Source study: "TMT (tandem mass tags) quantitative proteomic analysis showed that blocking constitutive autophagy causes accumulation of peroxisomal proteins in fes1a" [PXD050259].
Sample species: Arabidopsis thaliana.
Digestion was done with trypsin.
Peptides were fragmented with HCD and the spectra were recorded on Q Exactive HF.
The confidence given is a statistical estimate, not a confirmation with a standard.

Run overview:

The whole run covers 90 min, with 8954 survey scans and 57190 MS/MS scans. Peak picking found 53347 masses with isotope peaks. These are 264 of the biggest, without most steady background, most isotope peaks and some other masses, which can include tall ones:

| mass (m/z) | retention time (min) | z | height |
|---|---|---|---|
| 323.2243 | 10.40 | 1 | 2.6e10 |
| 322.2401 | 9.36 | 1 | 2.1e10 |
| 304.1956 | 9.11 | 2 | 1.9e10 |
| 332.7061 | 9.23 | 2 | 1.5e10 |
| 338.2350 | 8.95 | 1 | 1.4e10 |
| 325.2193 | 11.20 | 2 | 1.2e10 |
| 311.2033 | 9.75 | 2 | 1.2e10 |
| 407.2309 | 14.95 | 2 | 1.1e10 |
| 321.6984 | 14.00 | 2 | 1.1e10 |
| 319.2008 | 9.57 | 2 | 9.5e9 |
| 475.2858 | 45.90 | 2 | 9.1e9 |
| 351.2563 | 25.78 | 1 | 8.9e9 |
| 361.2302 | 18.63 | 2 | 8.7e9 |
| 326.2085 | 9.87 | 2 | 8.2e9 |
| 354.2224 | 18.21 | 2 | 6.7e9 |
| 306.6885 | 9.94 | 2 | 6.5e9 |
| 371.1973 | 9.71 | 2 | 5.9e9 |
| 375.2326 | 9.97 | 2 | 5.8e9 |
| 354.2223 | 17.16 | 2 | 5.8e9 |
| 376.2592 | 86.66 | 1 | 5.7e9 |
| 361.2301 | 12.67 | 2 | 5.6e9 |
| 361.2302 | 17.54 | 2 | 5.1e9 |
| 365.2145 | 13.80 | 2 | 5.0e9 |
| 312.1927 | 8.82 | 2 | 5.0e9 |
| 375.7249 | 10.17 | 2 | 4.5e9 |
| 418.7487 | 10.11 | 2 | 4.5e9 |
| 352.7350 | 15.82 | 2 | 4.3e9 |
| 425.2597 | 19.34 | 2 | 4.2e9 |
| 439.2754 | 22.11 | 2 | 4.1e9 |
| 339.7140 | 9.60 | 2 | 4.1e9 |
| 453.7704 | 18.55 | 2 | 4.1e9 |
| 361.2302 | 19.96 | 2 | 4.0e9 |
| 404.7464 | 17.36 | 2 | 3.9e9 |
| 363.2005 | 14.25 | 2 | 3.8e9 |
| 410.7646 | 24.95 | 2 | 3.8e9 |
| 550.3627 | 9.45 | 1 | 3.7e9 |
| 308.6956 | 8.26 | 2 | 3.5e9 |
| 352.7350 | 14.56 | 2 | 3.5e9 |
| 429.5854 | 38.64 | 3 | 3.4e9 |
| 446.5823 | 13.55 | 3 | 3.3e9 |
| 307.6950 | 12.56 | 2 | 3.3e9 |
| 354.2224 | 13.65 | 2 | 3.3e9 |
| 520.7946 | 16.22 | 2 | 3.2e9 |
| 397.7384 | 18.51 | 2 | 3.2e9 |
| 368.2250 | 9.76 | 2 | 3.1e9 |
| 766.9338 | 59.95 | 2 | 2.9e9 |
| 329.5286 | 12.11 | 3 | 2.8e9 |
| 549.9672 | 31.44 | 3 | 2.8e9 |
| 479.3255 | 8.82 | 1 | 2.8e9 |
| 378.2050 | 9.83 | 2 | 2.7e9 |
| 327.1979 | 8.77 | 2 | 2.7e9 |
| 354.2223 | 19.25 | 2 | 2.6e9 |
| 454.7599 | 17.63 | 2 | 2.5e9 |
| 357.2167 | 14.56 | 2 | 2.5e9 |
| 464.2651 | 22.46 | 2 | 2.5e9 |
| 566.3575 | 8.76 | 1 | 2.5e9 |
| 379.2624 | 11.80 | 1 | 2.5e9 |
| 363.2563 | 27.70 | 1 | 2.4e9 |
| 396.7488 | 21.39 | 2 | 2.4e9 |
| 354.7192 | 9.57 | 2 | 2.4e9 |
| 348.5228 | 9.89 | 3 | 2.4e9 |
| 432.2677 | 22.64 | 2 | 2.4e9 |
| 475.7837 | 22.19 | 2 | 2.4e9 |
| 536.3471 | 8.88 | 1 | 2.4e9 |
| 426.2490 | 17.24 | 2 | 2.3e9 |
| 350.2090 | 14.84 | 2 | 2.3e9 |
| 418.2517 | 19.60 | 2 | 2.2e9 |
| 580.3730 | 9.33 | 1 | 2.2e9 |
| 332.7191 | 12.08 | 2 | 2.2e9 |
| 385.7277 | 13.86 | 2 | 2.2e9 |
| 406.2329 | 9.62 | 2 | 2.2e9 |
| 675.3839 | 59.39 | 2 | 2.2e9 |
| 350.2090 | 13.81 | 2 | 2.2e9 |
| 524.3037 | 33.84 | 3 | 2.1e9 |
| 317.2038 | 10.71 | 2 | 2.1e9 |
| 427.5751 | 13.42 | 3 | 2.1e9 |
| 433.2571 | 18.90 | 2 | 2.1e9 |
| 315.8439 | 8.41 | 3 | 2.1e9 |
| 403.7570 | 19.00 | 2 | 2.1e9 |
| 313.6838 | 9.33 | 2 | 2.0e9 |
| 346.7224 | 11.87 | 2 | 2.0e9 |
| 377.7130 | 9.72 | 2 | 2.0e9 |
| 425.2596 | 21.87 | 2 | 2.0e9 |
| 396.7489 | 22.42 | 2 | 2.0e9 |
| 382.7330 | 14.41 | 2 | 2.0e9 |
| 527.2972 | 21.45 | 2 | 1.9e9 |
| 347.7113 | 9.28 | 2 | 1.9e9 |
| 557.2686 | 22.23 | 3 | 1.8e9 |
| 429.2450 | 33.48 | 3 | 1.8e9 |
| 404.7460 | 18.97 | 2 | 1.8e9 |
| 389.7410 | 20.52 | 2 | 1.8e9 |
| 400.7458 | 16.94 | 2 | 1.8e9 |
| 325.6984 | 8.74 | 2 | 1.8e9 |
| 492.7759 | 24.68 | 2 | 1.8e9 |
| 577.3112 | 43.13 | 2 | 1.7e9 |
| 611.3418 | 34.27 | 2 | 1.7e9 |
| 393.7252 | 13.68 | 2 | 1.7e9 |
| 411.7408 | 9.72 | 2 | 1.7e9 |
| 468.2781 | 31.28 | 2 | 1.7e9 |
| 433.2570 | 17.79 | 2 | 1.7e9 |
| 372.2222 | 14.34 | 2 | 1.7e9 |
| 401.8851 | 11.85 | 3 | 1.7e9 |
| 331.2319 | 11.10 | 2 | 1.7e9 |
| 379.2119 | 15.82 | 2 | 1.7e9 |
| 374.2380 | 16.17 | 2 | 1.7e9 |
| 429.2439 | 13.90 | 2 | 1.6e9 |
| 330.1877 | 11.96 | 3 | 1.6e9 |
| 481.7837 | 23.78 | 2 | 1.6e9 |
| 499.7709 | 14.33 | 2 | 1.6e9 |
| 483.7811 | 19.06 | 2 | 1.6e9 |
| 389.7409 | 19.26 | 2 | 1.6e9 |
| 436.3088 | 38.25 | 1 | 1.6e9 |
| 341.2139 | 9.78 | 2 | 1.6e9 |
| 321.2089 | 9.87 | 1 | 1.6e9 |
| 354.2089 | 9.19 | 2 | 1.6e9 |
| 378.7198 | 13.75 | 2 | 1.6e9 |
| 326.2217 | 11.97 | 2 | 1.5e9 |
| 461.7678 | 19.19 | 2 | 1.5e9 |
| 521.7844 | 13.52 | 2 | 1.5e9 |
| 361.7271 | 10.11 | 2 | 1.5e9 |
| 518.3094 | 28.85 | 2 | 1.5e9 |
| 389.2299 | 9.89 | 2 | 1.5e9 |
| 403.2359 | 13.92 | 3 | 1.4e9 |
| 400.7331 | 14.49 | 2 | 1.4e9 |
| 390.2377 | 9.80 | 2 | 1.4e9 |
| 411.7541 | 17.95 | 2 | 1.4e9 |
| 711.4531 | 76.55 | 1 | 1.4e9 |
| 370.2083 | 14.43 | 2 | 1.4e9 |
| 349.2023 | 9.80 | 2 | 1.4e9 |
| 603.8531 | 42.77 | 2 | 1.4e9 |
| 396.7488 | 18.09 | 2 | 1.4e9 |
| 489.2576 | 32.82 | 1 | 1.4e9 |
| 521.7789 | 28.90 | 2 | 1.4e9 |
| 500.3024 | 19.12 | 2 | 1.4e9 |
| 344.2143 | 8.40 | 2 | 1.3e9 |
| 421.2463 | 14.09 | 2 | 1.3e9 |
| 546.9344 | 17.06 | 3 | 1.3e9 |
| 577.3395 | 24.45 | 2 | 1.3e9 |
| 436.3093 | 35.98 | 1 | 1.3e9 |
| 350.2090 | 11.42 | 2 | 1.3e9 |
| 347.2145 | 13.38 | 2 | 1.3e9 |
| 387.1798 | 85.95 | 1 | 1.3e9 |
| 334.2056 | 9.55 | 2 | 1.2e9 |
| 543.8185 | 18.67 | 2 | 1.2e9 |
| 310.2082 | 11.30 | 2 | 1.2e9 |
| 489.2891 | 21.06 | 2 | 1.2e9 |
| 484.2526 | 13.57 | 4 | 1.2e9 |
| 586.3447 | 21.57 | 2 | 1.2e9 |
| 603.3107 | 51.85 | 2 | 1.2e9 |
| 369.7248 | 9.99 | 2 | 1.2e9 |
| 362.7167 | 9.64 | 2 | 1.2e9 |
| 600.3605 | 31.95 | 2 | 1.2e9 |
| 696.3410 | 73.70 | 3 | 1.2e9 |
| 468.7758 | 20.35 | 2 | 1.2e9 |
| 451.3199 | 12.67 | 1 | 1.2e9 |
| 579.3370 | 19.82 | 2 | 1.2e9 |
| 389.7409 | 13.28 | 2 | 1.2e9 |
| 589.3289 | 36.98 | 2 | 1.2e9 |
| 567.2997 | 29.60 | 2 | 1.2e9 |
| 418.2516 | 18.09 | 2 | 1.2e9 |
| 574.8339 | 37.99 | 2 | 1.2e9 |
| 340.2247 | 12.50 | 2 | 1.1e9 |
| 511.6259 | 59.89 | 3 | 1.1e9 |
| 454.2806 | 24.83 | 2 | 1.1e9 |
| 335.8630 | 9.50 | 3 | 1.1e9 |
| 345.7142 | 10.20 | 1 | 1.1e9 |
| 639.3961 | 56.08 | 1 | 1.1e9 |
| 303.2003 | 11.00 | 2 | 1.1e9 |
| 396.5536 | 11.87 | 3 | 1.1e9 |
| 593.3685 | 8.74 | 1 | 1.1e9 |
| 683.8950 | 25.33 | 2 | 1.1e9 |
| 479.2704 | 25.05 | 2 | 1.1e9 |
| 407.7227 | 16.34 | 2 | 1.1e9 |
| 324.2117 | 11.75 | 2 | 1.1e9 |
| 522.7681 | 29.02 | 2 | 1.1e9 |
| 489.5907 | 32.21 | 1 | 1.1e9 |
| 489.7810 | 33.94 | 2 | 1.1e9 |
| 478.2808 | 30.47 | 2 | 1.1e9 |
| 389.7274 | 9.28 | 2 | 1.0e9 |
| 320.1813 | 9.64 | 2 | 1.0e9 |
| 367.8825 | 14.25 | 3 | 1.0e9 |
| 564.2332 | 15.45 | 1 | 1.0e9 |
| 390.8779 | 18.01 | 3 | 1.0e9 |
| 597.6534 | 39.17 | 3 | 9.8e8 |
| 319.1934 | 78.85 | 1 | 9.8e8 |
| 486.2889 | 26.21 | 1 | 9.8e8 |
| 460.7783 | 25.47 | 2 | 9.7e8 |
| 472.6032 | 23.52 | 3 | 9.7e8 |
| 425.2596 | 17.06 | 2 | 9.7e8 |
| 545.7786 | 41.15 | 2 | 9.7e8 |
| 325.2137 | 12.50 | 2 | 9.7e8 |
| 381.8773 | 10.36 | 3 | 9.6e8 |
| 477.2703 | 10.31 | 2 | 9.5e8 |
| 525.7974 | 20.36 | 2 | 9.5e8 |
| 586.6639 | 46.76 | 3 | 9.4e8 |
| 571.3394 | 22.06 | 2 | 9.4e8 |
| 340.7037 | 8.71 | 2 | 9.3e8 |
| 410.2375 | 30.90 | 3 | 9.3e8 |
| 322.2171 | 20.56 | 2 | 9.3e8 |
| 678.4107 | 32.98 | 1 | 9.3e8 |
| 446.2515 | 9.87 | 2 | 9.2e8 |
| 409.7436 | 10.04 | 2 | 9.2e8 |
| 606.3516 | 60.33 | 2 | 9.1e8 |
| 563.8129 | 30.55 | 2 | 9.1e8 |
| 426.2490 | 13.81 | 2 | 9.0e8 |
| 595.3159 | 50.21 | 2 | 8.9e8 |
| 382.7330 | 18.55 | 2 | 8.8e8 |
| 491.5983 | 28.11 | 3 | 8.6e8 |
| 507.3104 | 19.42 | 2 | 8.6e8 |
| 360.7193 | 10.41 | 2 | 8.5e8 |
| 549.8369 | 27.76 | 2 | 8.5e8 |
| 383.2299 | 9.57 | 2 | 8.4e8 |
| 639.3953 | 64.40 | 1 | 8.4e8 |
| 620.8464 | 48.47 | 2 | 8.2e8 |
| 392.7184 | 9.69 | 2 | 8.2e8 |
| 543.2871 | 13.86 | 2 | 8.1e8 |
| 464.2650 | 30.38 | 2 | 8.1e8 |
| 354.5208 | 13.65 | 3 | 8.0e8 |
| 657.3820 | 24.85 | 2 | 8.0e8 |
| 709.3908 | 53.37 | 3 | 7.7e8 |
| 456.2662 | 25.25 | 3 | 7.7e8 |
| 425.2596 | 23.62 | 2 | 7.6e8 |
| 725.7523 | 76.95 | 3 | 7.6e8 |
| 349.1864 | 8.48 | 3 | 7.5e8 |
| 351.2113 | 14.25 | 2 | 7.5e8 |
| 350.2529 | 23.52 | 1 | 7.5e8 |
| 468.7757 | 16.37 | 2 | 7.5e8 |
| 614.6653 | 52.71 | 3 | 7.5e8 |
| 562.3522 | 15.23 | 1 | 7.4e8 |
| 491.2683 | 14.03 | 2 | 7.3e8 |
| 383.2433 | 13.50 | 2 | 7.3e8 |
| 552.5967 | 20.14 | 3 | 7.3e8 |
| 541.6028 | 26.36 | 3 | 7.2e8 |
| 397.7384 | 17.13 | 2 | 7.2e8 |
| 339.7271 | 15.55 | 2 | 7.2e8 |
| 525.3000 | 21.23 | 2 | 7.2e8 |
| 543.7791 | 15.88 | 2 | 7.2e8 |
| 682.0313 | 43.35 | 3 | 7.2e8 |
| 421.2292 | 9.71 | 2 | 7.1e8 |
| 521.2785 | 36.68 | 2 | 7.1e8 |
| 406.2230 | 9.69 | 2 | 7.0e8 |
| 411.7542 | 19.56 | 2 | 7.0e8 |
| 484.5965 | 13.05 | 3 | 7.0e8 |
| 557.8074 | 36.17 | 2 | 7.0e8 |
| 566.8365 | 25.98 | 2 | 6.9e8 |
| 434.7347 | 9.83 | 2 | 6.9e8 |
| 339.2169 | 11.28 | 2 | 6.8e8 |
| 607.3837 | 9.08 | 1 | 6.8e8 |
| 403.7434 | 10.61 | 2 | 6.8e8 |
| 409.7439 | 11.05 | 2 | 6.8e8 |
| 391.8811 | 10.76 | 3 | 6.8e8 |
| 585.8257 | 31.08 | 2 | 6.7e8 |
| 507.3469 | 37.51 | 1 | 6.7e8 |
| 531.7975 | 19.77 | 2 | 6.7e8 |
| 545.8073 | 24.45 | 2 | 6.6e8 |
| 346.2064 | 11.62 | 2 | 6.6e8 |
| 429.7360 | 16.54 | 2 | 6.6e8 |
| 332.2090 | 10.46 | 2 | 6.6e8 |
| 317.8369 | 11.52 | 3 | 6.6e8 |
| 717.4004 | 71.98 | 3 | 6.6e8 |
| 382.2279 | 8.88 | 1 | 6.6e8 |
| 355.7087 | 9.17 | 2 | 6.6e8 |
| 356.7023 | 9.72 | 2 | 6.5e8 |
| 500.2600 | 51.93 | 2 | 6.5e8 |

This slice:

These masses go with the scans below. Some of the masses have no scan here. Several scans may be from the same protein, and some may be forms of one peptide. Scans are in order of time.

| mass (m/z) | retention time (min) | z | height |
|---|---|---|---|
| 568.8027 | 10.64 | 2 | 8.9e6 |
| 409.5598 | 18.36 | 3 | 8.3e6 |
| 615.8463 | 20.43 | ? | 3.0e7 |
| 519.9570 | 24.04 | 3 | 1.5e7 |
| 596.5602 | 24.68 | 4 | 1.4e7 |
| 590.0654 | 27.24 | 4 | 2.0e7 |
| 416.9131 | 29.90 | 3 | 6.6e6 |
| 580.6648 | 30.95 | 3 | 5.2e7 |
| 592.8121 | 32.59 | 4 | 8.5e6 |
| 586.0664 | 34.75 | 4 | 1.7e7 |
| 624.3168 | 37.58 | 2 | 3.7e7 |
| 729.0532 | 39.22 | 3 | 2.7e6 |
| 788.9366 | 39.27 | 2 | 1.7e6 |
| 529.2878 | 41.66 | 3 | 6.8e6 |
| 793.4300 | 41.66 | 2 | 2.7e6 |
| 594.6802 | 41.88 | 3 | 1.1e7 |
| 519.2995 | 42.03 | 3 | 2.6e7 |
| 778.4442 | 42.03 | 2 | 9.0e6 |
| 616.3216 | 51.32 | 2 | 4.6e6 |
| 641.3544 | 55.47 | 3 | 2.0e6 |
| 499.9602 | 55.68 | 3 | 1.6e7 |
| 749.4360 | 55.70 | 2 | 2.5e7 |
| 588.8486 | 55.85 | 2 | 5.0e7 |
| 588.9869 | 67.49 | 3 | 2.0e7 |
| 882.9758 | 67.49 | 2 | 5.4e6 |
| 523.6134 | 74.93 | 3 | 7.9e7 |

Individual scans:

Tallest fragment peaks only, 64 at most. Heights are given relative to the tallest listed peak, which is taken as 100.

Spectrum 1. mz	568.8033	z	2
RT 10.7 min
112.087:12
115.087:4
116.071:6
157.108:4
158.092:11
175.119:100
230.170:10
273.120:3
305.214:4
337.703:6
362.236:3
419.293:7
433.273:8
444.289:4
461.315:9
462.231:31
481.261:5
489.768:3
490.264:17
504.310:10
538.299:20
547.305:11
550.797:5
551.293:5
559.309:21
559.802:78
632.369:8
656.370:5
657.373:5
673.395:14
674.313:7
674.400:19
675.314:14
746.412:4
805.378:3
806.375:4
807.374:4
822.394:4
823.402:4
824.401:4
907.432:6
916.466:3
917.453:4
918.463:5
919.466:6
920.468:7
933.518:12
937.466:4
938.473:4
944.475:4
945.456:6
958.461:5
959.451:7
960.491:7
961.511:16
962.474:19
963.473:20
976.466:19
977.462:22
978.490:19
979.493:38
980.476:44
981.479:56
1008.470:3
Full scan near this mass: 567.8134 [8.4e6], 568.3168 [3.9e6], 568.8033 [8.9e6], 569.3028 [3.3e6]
Best hit: [TMTpro]-GAAQNTDR
Assignment confidence: very strong
Labelled peaks: 175.119 [y1], 362.236 [b1], 433.273 [b2], 504.310 [b3], 632.369 [b4], 746.412 [b5], 157.108 [y1-H2O], 158.092 [y1-NH3], 273.120 [y2-NH3], 944.475 [b7-H2O], 945.456 [b7-NH3], 559.802 [precursor-H2O++], 112.087 [imm R-NH3], 305.214 [whole tag]

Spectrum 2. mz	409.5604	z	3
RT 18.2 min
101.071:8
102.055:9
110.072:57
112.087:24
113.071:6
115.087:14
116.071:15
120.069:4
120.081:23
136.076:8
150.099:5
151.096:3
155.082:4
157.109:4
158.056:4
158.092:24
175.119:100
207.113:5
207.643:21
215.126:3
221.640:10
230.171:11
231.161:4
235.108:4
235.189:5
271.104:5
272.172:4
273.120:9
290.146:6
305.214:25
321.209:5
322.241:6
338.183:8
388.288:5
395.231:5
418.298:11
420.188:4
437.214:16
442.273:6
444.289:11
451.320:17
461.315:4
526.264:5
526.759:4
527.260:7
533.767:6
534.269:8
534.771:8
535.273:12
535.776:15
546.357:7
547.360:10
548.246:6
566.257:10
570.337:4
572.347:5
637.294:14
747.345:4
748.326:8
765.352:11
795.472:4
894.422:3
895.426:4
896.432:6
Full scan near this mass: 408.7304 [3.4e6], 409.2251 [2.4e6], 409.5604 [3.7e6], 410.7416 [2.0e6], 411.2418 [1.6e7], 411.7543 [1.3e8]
Best hit: [TMTpro]-RQAEFDR via the M+1 peak
Assignment confidence: very strong
Labelled peaks: 175.119 [y1], 290.146 [y2], 437.214 [y3], 566.257 [y4], 637.294 [y5], 765.352 [y6], 461.315 [b1], 231.161 [b1++], 395.231 [b4++], 157.109 [y1-H2O], 158.092 [y1-NH3], 273.120 [y2-NH3], 420.188 [y3-NH3], 548.246 [y4-H2O], 747.345 [y6-H2O], 748.326 [y6-NH3], 572.347 [b2-NH3], 101.071 [imm Q], 102.055 [imm E], 112.087 [imm R-NH3], 120.081 [imm F], 305.214 [whole tag]

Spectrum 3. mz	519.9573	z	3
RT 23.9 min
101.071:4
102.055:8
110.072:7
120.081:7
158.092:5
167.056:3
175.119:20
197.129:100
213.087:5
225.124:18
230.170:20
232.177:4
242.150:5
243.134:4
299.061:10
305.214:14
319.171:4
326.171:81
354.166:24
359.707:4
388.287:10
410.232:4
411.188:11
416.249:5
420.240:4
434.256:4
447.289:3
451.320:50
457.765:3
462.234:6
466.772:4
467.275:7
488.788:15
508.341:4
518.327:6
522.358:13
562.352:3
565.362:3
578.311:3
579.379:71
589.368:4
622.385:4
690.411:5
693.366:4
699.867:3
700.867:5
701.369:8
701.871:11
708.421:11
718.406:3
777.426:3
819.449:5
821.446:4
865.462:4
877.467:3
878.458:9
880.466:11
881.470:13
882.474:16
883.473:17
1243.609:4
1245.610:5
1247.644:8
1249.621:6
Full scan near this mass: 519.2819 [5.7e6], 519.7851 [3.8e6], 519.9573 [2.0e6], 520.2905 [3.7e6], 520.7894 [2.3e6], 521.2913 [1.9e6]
Best hit: [TMTpro]-ERQEMEK[TMTpro]
Assignment confidence: moderate
Labelled peaks: 451.320 [y1], 434.256 [b1], 718.406 [b3], 359.707 [b3++], 562.352 [y2-H2O], 690.411 [a3], 101.071 [imm Q], 102.055 [imm E], 305.214 [whole tag]

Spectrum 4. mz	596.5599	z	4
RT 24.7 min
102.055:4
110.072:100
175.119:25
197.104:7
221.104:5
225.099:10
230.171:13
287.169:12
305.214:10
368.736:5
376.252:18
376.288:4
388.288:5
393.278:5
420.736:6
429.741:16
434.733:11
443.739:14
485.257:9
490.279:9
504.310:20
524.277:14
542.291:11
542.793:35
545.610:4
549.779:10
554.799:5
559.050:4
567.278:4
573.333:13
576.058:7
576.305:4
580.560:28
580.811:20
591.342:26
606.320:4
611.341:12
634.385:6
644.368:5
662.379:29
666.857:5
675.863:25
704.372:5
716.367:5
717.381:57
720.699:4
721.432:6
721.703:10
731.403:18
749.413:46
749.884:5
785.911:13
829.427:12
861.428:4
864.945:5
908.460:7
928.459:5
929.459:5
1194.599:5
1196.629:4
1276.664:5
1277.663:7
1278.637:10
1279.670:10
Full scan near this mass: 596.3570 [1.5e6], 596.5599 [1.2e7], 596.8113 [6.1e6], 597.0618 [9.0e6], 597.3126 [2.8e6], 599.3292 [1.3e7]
Best hit: [TMTpro]-AQSASHM[Oxidation]ELENEK[TMTpro]ER
Assignment confidence: very strong
Labelled peaks: 175.119 [y1], 368.736 [y3++], 490.279 [y5++], 554.799 [y6++], 611.341 [y7++], 675.863 [y8++], 545.610 [y10+++], 861.428 [y11++], 376.252 [b1], 504.310 [b2], 591.342 [b3], 662.379 [b4], 749.413 [b5], 443.739 [b6++], 666.857 [y8-H2O++], 829.427 [y11-CH4SO++], 573.333 [b3-H2O], 644.368 [b4-H2O], 731.403 [b5-H2O], 434.733 [b6-H2O++], 634.385 [a4], 580.560 [precursor-CH4SO++++], 197.104 [internal SH-CO], 225.099 [internal SH], 102.055 [imm E], 110.072 [imm H], 305.214 [whole tag], 580.811 [precursor-CH4SO++++ 13C]

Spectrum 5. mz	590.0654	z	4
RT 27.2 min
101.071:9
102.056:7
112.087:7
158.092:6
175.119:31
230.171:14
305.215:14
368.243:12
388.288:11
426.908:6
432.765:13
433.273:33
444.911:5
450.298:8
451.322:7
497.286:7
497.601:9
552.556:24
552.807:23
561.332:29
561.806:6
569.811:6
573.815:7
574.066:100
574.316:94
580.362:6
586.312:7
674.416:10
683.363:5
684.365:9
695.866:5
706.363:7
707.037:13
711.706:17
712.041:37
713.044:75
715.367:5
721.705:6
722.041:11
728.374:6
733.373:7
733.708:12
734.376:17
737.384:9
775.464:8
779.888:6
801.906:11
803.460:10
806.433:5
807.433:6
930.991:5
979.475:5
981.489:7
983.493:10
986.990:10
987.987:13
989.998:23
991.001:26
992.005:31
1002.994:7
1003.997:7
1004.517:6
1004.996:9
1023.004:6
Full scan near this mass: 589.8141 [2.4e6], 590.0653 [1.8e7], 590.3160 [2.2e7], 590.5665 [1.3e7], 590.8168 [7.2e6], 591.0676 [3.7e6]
Best hit: [TMTpro]-QQLEM[Oxidation]EREEEQK[TMTpro]R
Assignment confidence: very strong
Labelled peaks: 175.119 [y1], 368.243 [y3++], 432.765 [y4++], 497.286 [y5++], 561.806 [y6++], 426.908 [y7+++], 433.273 [b1], 561.332 [b2], 674.416 [b3], 803.460 [b4], 728.374 [b12+++], 158.092 [y1-NH3], 552.807 [y6-H2O++], 695.866 [y8-NH3++], 775.464 [a4], 574.066 [precursor-CH4SO++++], 101.071 [imm Q], 102.056 [imm E], 112.087 [imm R-NH3], 305.215 [whole tag], 574.316 [precursor-CH4SO++++ 13C]

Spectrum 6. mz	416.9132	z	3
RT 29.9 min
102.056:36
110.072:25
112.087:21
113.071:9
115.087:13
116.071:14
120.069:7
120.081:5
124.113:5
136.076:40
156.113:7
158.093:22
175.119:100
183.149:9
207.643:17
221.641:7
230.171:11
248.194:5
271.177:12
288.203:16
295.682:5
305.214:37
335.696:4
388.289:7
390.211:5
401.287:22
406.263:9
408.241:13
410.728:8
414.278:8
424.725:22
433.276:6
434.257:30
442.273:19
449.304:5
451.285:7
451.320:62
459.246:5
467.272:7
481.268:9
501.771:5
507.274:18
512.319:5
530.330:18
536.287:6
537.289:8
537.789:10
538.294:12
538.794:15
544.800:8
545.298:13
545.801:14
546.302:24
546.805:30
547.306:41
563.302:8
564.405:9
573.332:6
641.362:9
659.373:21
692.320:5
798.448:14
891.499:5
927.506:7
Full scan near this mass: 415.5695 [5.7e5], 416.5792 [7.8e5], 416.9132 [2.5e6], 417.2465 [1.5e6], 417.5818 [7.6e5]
Best hit: [TMTpro]-EREELLR
Assignment confidence: very strong
Labelled peaks: 175.119 [y1], 288.203 [y2], 401.287 [y3], 530.330 [y4], 659.373 [y5], 408.241 [y6++], 434.257 [b1], 295.682 [b2++], 424.725 [b4++], 481.268 [b5++], 158.093 [y1-NH3], 271.177 [y2-NH3], 512.319 [y4-H2O], 641.362 [y5-H2O], 798.448 [y6-NH3], 573.332 [b2-NH3], 406.263 [a1], 102.056 [imm E], 112.087 [imm R-NH3], 305.214 [whole tag]

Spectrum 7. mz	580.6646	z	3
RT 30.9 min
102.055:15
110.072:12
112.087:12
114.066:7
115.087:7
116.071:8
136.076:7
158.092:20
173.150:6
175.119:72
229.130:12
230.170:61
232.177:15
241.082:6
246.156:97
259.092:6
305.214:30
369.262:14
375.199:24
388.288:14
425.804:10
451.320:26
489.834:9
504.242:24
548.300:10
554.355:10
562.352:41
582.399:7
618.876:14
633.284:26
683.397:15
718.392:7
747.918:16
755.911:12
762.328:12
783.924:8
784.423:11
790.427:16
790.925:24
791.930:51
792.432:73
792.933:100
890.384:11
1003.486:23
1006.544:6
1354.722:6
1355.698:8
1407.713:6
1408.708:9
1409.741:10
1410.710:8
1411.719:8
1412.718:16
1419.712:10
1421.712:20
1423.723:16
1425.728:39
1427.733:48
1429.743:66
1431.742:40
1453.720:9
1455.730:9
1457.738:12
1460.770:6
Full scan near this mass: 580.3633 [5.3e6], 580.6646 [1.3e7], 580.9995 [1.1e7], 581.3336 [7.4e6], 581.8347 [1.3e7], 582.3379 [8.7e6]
Best hit: [TMTpro]-K[TMTpro]LQEEEEAR
Assignment confidence: very strong
Labelled peaks: 175.119 [y1], 246.156 [y2], 375.199 [y3], 504.242 [y4], 633.284 [y5], 762.328 [y6], 890.384 [y7], 369.262 [b1++], 425.804 [b2++], 489.834 [b3++], 554.355 [b4++], 618.876 [b5++], 683.397 [b6++], 747.918 [b7++], 158.092 [y1-NH3], 229.130 [y2-NH3], 102.055 [imm E], 112.087 [imm R-NH3], 305.214 [whole tag]

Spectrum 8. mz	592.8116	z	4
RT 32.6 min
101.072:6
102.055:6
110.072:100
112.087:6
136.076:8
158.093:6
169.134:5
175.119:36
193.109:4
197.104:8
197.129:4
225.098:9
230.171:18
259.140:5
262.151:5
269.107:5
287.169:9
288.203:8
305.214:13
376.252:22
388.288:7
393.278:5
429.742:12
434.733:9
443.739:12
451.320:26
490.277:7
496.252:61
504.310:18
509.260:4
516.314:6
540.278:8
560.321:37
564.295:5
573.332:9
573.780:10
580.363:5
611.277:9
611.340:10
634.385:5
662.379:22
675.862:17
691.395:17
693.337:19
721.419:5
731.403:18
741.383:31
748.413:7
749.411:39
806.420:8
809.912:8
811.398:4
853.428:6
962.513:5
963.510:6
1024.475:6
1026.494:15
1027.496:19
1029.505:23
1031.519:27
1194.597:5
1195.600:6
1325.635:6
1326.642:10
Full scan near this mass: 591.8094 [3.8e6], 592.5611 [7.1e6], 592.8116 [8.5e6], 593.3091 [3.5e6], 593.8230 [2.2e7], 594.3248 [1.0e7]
Best hit: [TMTpro]-AQSASHMELENEK[TMTpro]ER via the M+1 peak
Assignment confidence: very strong
Labelled peaks: 175.119 [y1], 490.277 [y5++], 611.340 [y7++], 675.862 [y8++], 741.383 [y9++], 809.912 [y10++], 540.278 [y10+++], 853.428 [y11++], 376.252 [b1], 504.310 [b2], 662.379 [b4], 749.411 [b5], 443.739 [b6++], 509.260 [b7++], 573.780 [b8++], 158.093 [y1-NH3], 573.332 [b3-H2O], 731.403 [b5-H2O], 434.733 [b6-H2O++], 634.385 [a4], 721.419 [a5], 197.104 [internal SH-CO], 225.098 [internal SH], 269.107 [internal HM], 691.395 [internal EK[TMTpro]E], 101.072 [imm Q], 102.055 [imm E], 110.072 [imm H], 112.087 [imm R-NH3], 305.214 [whole tag]

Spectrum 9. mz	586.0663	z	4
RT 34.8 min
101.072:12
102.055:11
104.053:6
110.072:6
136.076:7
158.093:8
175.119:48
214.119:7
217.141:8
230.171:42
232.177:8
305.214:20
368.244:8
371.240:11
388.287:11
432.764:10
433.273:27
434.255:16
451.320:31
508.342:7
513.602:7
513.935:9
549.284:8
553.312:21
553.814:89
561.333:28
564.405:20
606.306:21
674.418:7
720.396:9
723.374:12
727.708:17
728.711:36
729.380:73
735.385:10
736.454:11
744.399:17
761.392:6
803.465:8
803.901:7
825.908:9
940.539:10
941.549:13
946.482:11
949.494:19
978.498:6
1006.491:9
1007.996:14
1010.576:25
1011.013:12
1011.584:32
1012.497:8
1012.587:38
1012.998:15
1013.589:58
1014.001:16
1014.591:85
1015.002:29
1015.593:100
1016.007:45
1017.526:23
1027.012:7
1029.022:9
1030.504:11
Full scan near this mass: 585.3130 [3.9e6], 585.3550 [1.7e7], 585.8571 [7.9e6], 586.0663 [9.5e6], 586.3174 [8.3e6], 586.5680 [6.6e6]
Compared with scan 5, the neutral mass is about 16.00 Da lighter. Shared peaks include scan 5's b1, b2, b3, b4, y1, y3++ and y4++.
Best hit: [TMTpro]-QQLEMEREEEQK[TMTpro]R
Assignment confidence: strong
Labelled peaks: 175.119 [y1], 368.244 [y3++], 432.764 [y4++], 513.602 [y9+++], 433.273 [b1], 561.333 [b2], 674.418 [b3], 803.465 [b4], 158.093 [y1-NH3], 761.392 [y9-NH3++], 825.908 [y10-NH3++], 946.482 [y12-NH3++], 101.072 [imm Q], 102.055 [imm E], 104.053 [imm M], 305.214 [whole tag], 513.935 [y9+++ 13C]

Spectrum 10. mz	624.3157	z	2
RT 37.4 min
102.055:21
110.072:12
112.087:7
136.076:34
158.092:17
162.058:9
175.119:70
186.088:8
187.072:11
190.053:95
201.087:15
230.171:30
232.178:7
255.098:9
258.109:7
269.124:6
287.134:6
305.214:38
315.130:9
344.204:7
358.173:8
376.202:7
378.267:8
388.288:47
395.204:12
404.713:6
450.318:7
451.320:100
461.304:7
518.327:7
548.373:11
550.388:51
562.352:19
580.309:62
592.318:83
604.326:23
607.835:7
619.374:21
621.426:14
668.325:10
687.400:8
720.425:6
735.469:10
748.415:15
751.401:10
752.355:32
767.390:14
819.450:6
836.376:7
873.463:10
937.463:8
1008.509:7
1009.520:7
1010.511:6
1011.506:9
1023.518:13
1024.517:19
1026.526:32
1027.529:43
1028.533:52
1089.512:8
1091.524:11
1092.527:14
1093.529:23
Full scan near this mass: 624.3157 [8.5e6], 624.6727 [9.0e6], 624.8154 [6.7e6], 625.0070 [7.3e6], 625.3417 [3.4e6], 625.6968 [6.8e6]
Best hit: [TMTpro]-TM[Oxidation]DYLER
Assignment confidence: strong
Labelled peaks: 175.119 [y1], 580.309 [y4], 668.325 [b3], 158.092 [y1-NH3], 287.134 [y2-NH3], 604.326 [b3-CH4SO], 767.390 [b4-CH4SO], 1009.520 [b6-CH4SO], 378.267 [a1], 592.318 [precursor-CH4SO++], 102.055 [imm E], 112.087 [imm R-NH3], 136.076 [imm Y], 305.214 [whole tag]

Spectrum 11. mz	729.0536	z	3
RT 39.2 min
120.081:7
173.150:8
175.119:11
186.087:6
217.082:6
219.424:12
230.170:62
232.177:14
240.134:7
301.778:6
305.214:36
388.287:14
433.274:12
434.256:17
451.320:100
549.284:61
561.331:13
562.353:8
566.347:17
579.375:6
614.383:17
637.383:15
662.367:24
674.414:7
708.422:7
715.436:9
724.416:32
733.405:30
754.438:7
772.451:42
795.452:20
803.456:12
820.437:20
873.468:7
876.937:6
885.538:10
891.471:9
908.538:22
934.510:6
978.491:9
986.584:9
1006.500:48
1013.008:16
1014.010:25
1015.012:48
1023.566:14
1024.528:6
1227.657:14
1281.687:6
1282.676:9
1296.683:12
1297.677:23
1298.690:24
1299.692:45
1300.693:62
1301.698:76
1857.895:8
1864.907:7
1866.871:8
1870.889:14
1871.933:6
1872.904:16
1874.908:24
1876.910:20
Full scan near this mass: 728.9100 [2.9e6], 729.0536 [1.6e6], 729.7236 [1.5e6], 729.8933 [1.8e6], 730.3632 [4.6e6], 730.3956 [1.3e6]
Relative to scan 9, the neutral mass is about 156.10 Da lighter. Recurring here: scan 9's b1, b2, b3 and b4.
Best hit: [TMTpro]-QQLEMEREEEQK[TMTpro]
Assignment confidence: very strong
Labelled peaks: 451.320 [y1], 579.375 [y2], 708.422 [y3], 876.937 [y11++], 433.274 [b1], 561.331 [b2], 674.414 [b3], 803.456 [b4], 934.510 [b5], 562.353 [y2-NH3], 820.437 [y4-NH3], 305.214 [whole tag]
Further peaks fit a co-eluting peptide: [TMTpro]-EDLASADK[TMTpro], 2+, precursor 728.91. Ions: 549.284 [b2], 566.347 [y2], 637.383 [y3], 662.367 [b3], 724.416 [y4], 733.405 [b4], 795.452 [y5], 891.471 [b6], 908.538 [y6], 1006.500 [b7], 1023.566 [y7]

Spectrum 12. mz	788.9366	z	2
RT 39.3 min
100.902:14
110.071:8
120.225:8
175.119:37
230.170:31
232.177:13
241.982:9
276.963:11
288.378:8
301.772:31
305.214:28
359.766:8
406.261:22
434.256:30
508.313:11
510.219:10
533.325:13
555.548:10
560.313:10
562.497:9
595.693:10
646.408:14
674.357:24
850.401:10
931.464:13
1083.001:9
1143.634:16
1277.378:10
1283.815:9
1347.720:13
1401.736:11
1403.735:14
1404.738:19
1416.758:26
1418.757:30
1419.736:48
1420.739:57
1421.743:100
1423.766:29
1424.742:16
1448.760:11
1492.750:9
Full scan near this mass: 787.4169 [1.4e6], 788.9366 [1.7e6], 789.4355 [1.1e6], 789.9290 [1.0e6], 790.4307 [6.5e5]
Best hit: [TMTpro]-EVIQENGQLSR
Assignment confidence: strong
Labelled peaks: 175.119 [y1], 560.313 [y5], 674.357 [y6], 931.464 [y8], 434.256 [b1], 533.325 [b2], 646.408 [b3], 406.261 [a1], 305.214 [whole tag]

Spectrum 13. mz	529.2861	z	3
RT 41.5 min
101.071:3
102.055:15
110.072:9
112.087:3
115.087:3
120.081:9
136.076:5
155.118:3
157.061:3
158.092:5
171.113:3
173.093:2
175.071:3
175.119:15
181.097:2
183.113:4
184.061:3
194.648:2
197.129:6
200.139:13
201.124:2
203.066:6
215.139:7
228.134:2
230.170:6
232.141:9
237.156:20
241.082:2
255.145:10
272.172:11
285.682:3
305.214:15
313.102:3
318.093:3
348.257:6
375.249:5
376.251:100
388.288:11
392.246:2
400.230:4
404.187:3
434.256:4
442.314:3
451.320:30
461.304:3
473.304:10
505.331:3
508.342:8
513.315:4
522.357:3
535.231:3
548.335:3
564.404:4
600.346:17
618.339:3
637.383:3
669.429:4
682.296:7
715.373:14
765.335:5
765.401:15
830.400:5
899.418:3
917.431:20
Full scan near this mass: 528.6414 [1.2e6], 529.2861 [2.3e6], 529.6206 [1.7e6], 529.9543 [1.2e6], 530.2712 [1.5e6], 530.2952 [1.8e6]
Best hit: [TMTpro]-APPVSDDSLQPR
Assignment confidence: very strong
Labelled peaks: 175.119 [y1], 272.172 [y2], 400.230 [y3], 513.315 [y4], 600.346 [y5], 715.373 [y6], 830.400 [y7], 917.431 [y8], 376.251 [b1], 473.304 [b2], 669.429 [b4], 158.092 [y1-NH3], 255.145 [y2-NH3], 899.418 [y8-H2O], 348.257 [a1], 175.071 [internal SD-CO], 183.113 [internal SL-H2O], 197.129 [internal PV], 201.124 [internal SL], 203.066 [internal SD], 318.093 [internal SDD], 101.071 [imm Q], 112.087 [imm R-NH3], 305.214 [whole tag]

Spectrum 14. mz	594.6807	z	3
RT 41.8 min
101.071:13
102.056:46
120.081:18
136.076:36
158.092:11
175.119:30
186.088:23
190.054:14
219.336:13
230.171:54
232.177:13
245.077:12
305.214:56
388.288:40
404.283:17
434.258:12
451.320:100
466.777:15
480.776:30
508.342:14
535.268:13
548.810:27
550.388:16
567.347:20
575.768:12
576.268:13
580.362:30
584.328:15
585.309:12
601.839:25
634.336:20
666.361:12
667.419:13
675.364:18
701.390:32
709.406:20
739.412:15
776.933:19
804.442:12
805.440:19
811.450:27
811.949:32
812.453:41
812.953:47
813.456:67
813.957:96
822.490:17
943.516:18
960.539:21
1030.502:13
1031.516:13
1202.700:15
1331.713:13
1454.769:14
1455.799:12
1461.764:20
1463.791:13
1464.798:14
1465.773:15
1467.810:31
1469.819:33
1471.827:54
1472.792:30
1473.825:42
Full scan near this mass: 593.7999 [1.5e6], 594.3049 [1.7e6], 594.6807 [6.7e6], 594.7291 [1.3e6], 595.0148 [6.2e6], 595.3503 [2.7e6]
Best hit: [TMTpro]-QREIELEEK[TMTpro]
Assignment confidence: very strong
Labelled peaks: 451.320 [y1], 580.362 [y2], 709.406 [y3], 822.490 [y4], 960.539 [b5], 480.776 [b5++], 601.839 [b7++], 1331.713 [b8], 666.361 [b8++], 701.390 [b3-NH3], 943.516 [b5-NH3], 101.071 [imm Q], 102.056 [imm E], 305.214 [whole tag]

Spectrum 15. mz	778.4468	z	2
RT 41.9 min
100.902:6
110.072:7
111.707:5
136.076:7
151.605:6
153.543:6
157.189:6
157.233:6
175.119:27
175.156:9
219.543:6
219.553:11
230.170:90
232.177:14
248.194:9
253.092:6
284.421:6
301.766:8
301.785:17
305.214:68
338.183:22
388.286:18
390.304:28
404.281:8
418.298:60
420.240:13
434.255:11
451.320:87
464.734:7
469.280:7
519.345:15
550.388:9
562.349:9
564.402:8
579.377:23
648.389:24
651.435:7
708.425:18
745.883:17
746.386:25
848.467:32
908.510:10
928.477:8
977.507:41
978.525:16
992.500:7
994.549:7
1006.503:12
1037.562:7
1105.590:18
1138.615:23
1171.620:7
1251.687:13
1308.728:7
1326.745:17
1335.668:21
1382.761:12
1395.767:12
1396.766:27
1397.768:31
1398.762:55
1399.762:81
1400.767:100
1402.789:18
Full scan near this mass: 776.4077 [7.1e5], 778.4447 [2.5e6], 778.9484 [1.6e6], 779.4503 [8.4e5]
Best hit: [TMTpro]-LTEEAEQK[TMTpro]
Assignment confidence: very strong
Labelled peaks: 451.320 [y1], 579.377 [y2], 708.425 [y3], 908.510 [y5], 418.298 [b1], 519.345 [b2], 648.389 [b3], 848.467 [b5], 977.507 [b6], 562.349 [y2-NH3], 390.304 [a1], 305.214 [whole tag]

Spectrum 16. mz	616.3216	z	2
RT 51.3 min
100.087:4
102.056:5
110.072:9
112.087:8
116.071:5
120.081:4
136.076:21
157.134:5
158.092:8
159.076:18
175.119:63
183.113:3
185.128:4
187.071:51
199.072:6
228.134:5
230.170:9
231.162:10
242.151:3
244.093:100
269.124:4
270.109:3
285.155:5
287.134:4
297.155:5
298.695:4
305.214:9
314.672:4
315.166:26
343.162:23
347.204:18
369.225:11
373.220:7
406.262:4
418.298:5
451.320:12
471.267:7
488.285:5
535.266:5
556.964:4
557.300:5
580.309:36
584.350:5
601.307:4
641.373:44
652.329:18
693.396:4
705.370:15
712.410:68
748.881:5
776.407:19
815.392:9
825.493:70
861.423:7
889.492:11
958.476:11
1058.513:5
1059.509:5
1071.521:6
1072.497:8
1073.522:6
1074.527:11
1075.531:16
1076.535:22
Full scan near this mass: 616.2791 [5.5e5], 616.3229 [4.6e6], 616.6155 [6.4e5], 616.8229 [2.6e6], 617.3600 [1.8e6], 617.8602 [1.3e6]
Against scan 10, this peptide measures about 15.99 Da lighter. Shared peaks include that scan's y1 and y4. Moved by the same mass: scan 10's b3 to 652.329.
Best hit: [TMTpro]-TMDYLER
Assignment confidence: strong
Labelled peaks: 175.119 [y1], 580.309 [y4], 406.262 [b1], 652.329 [b3], 815.392 [b4], 158.092 [y1-NH3], 287.134 [y2-NH3], 102.056 [imm E], 112.087 [imm R-NH3], 136.076 [imm Y], 305.214 [whole tag]

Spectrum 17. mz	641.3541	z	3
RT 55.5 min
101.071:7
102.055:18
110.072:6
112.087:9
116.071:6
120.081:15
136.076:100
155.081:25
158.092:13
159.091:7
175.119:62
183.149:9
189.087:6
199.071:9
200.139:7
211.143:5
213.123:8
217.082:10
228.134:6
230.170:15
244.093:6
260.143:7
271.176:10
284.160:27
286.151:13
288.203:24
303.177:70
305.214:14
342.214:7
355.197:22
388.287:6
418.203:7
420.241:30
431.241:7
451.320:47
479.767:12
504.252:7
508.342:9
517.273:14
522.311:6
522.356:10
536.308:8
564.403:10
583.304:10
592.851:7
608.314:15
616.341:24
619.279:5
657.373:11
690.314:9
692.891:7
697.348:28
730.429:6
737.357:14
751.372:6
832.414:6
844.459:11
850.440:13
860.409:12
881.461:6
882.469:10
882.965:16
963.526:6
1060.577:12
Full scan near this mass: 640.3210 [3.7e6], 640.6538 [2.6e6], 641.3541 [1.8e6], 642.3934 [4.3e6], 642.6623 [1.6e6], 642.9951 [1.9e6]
Best hit: [TMTpro]-REEAAPLIEAAYQR via the M+1 peak
Assignment confidence: very strong
Labelled peaks: 175.119 [y1], 303.177 [y2], 608.314 [y5], 737.357 [y6], 850.440 [y7], 963.526 [y8], 1060.577 [y9], 431.241 [b5++], 479.767 [b6++], 536.308 [b7++], 592.851 [b8++], 657.373 [b9++], 692.891 [b10++], 158.092 [y1-NH3], 286.151 [y2-NH3], 183.149 [internal PL-CO], 211.143 [internal PL], 101.071 [imm Q], 102.055 [imm E], 112.087 [imm R-NH3], 136.076 [imm Y], 305.214 [whole tag]

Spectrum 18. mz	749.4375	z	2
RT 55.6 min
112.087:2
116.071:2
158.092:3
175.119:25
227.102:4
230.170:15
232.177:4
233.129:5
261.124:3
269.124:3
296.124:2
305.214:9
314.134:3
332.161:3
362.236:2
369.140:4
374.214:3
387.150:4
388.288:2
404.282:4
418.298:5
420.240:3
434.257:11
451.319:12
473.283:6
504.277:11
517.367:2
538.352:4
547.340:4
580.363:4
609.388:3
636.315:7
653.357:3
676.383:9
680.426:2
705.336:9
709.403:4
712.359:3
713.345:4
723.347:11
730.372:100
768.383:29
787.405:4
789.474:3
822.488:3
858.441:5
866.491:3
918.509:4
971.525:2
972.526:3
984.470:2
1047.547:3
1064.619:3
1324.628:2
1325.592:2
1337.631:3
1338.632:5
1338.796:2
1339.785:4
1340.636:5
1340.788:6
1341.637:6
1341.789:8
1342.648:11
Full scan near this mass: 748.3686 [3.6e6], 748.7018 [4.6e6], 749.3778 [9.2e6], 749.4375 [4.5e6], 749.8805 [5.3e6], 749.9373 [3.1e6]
Relative to scan 14, the neutral mass is about 284.16 Da lighter. The peaks in common include scan 14's y1, y2, y3 and y4. Moved by the same mass: scan 14's b5 to 676.383 (b3 here), b8 to 1047.547 (b6 here).
Best hit: [TMTpro]-EIELEEK[TMTpro]
Assignment confidence: strong
Labelled peaks: 451.319 [y1], 580.363 [y2], 709.403 [y3], 822.488 [y4], 1064.619 [y6], 434.257 [b1], 547.340 [b2], 676.383 [b3], 789.474 [b4], 918.509 [b5], 1047.547 [b6], 305.214 [whole tag]
Further peaks fit a co-eluting peptide: [TMTpro]-DESSPYAAM[Oxidation]LAAQDVAQR, 3+, precursor 748.37. Ions: 175.119 [y1], 374.214 [y3], 473.283 [y4], 636.315 [b3], 723.347 [b4], 787.405 [y7], 858.441 [y8], 971.525 [y9]

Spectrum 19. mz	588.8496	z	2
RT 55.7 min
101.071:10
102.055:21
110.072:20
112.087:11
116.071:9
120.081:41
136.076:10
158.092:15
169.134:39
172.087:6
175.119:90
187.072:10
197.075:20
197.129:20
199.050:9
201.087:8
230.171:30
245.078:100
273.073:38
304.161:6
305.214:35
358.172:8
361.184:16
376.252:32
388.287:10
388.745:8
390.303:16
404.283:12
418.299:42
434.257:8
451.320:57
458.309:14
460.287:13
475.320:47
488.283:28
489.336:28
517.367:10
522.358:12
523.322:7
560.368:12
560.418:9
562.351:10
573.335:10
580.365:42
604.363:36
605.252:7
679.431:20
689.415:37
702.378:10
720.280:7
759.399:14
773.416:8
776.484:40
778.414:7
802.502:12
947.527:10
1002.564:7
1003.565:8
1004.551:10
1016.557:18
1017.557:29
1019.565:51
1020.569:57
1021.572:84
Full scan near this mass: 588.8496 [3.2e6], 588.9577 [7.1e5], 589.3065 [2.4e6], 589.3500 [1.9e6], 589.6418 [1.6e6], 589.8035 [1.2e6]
Best hit: [TMTpro]-LAAELAER
Assignment confidence: very strong
Labelled peaks: 175.119 [y1], 304.161 [y2], 488.283 [y4], 759.399 [y7], 418.299 [b1], 489.336 [b2], 560.368 [b3], 689.415 [b4], 802.502 [b5], 158.092 [y1-NH3], 358.172 [y3-NH3], 390.303 [a1], 102.055 [imm E], 112.087 [imm R-NH3], 305.214 [whole tag]

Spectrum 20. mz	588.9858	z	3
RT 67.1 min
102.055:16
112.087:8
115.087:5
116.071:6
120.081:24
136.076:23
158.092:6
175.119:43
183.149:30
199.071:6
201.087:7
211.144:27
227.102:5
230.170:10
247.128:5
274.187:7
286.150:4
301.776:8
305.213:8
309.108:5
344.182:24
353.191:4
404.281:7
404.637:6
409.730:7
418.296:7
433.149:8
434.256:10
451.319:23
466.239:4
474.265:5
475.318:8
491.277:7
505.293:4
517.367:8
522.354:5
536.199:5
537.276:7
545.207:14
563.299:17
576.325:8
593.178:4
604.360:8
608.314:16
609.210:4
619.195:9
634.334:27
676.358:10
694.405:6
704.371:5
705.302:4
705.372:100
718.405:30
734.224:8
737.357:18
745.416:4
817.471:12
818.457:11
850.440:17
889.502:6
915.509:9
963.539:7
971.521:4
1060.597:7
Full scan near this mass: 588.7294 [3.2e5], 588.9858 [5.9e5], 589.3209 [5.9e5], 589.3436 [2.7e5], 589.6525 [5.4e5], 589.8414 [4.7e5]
Best hit: [TMTpro]-EEAAPLIEAAYQR
Assignment confidence: very strong
Labelled peaks: 175.119 [y1], 466.239 [y3], 537.276 [y4], 608.314 [y5], 737.357 [y6], 850.440 [y7], 434.256 [b1], 563.299 [b2], 634.334 [b3], 705.372 [b4], 915.509 [b6], 158.092 [y1-NH3], 286.150 [y2-NH3], 183.149 [internal PL-CO], 201.087 [internal EA], 211.144 [internal PL], 102.055 [imm E], 112.087 [imm R-NH3], 136.076 [imm Y], 305.213 [whole tag]

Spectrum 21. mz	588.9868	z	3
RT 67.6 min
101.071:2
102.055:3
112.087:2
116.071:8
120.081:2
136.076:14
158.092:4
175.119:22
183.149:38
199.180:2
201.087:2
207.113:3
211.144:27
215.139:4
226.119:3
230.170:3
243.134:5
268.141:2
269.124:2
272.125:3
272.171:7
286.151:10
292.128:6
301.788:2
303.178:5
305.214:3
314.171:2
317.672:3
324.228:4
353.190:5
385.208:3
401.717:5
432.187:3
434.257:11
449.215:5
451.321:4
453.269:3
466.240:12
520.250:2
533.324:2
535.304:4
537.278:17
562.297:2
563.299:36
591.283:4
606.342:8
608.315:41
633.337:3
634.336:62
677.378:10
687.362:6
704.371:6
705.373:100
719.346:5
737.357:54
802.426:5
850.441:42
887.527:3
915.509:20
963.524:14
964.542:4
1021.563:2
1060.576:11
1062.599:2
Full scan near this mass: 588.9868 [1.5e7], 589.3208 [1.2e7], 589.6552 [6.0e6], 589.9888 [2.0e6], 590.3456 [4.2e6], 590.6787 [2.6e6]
The same precursor as scan 20. Recurring here: scan 20's b4, b6, y1, y3, y4, y5, y6 and y7.
Best hit: [TMTpro]-EEAAPLIEAAYQR
Assignment confidence: very strong
Labelled peaks: 175.119 [y1], 303.178 [y2], 466.240 [y3], 537.278 [y4], 608.315 [y5], 737.357 [y6], 850.441 [y7], 963.524 [y8], 1060.576 [y9], 434.257 [b1], 563.299 [b2], 634.336 [b3], 705.373 [b4], 802.426 [b5], 915.509 [b6], 158.092 [y1-NH3], 286.151 [y2-NH3], 449.215 [y3-NH3], 520.250 [y4-NH3], 591.283 [y5-NH3], 719.346 [y6-H2O], 687.362 [b4-H2O], 535.304 [a2], 606.342 [a3], 677.378 [a4], 183.149 [internal PL-CO], 201.087 [internal EA], 211.144 [internal PL], 215.139 [internal IE-CO], 243.134 [internal IE], 272.125 [internal EAA], 292.128 [internal YQ], 314.171 [internal IEA], 324.228 [internal PLI], 385.208 [internal IEAA], 453.269 [internal PLIE], 101.071 [imm Q], 102.055 [imm E], 112.087 [imm R-NH3], 136.076 [imm Y], 305.214 [whole tag]

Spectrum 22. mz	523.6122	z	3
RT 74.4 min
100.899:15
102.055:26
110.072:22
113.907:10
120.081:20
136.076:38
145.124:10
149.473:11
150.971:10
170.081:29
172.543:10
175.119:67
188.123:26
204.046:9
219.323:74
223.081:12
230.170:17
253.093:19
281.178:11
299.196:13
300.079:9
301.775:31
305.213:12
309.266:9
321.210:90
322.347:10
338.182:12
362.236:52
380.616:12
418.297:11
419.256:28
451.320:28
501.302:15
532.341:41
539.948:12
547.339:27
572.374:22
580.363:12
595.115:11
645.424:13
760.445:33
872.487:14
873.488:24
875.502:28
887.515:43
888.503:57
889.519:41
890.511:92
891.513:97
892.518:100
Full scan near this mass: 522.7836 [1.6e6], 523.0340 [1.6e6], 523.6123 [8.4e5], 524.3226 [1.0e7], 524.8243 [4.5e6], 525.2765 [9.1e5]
Best hit: none found

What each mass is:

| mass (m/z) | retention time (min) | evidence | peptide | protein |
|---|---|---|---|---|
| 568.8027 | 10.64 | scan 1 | [TMTpro]-GAAQNTDR | TIF3A1 |
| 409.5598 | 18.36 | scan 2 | [TMTpro]-RQAEFDR via the M+1 peak | TIF3A1 |
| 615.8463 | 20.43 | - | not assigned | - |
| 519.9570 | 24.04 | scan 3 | [TMTpro]-ERQEMEK[TMTpro] (uncertain) | TIF3A1, if the peptide is right |
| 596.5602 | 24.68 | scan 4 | [TMTpro]-AQSASHM[Oxidation]ELENEK[TMTpro]ER | TIF3A1 |
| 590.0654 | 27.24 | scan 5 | [TMTpro]-QQLEM[Oxidation]EREEEQK[TMTpro]R | TIF3A1 |
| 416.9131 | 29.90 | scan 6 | [TMTpro]-EREELLR | TIF3A1 |
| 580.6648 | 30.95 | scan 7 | [TMTpro]-K[TMTpro]LQEEEEAR | TIF3A1 |
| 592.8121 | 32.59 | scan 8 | [TMTpro]-AQSASHMELENEK[TMTpro]ER via the M+1 peak | TIF3A1 |
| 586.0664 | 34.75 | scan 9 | [TMTpro]-QQLEMEREEEQK[TMTpro]R | TIF3A1 |
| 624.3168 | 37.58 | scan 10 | [TMTpro]-TM[Oxidation]DYLER | TIF3A1 |
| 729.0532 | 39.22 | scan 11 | [TMTpro]-QQLEMEREEEQK[TMTpro] | TIF3A1 |
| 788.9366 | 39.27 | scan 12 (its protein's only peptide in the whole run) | [TMTpro]-EVIQENGQLSR | GCS1 (rests on one peptide) |
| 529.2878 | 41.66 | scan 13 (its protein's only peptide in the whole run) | [TMTpro]-APPVSDDSLQPR | ACCT1 (rests on one peptide) |
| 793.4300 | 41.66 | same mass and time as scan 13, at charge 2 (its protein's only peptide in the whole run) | [TMTpro]-APPVSDDSLQPR | ACCT1 (rests on one peptide) |
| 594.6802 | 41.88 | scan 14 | [TMTpro]-QREIELEEK[TMTpro] | TIF3A1 |
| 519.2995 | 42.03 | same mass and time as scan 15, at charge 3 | [TMTpro]-LTEEAEQK[TMTpro] | TIF3A1 |
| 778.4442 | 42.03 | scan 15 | [TMTpro]-LTEEAEQK[TMTpro] | TIF3A1 |
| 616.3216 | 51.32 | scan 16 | [TMTpro]-TMDYLER | TIF3A1 |
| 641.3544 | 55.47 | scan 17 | [TMTpro]-REEAAPLIEAAYQR via the M+1 peak | TIF3A1 |
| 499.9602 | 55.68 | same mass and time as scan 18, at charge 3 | [TMTpro]-EIELEEK[TMTpro] | TIF3A1 |
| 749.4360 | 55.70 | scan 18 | [TMTpro]-EIELEEK[TMTpro] | TIF3A1 |
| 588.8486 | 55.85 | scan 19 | [TMTpro]-LAAELAER | TIF3A1 |
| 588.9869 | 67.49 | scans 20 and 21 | [TMTpro]-EEAAPLIEAAYQR | TIF3A1 |
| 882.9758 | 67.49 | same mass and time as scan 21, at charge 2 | [TMTpro]-EEAAPLIEAAYQR | TIF3A1 |
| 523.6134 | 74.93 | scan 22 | not assigned | - |

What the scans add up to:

- Scans 1, 2, 4, 5, 6, 7, 8, 9, 10, 11, 14, 15, 16, 17, 18, 19, 20 and 21: 14 peptides of Eukaryotic translation initiation factor 3 subunit A (TIF3A1, Q9LD55). These scans cover residues 336-350, 581-593, 599-606, 608-615, 687-693, 696-709, 761-767, 806-814, 842-850, 854-860 and 938-945 of its 987 residues. Scan 3 may belong here too.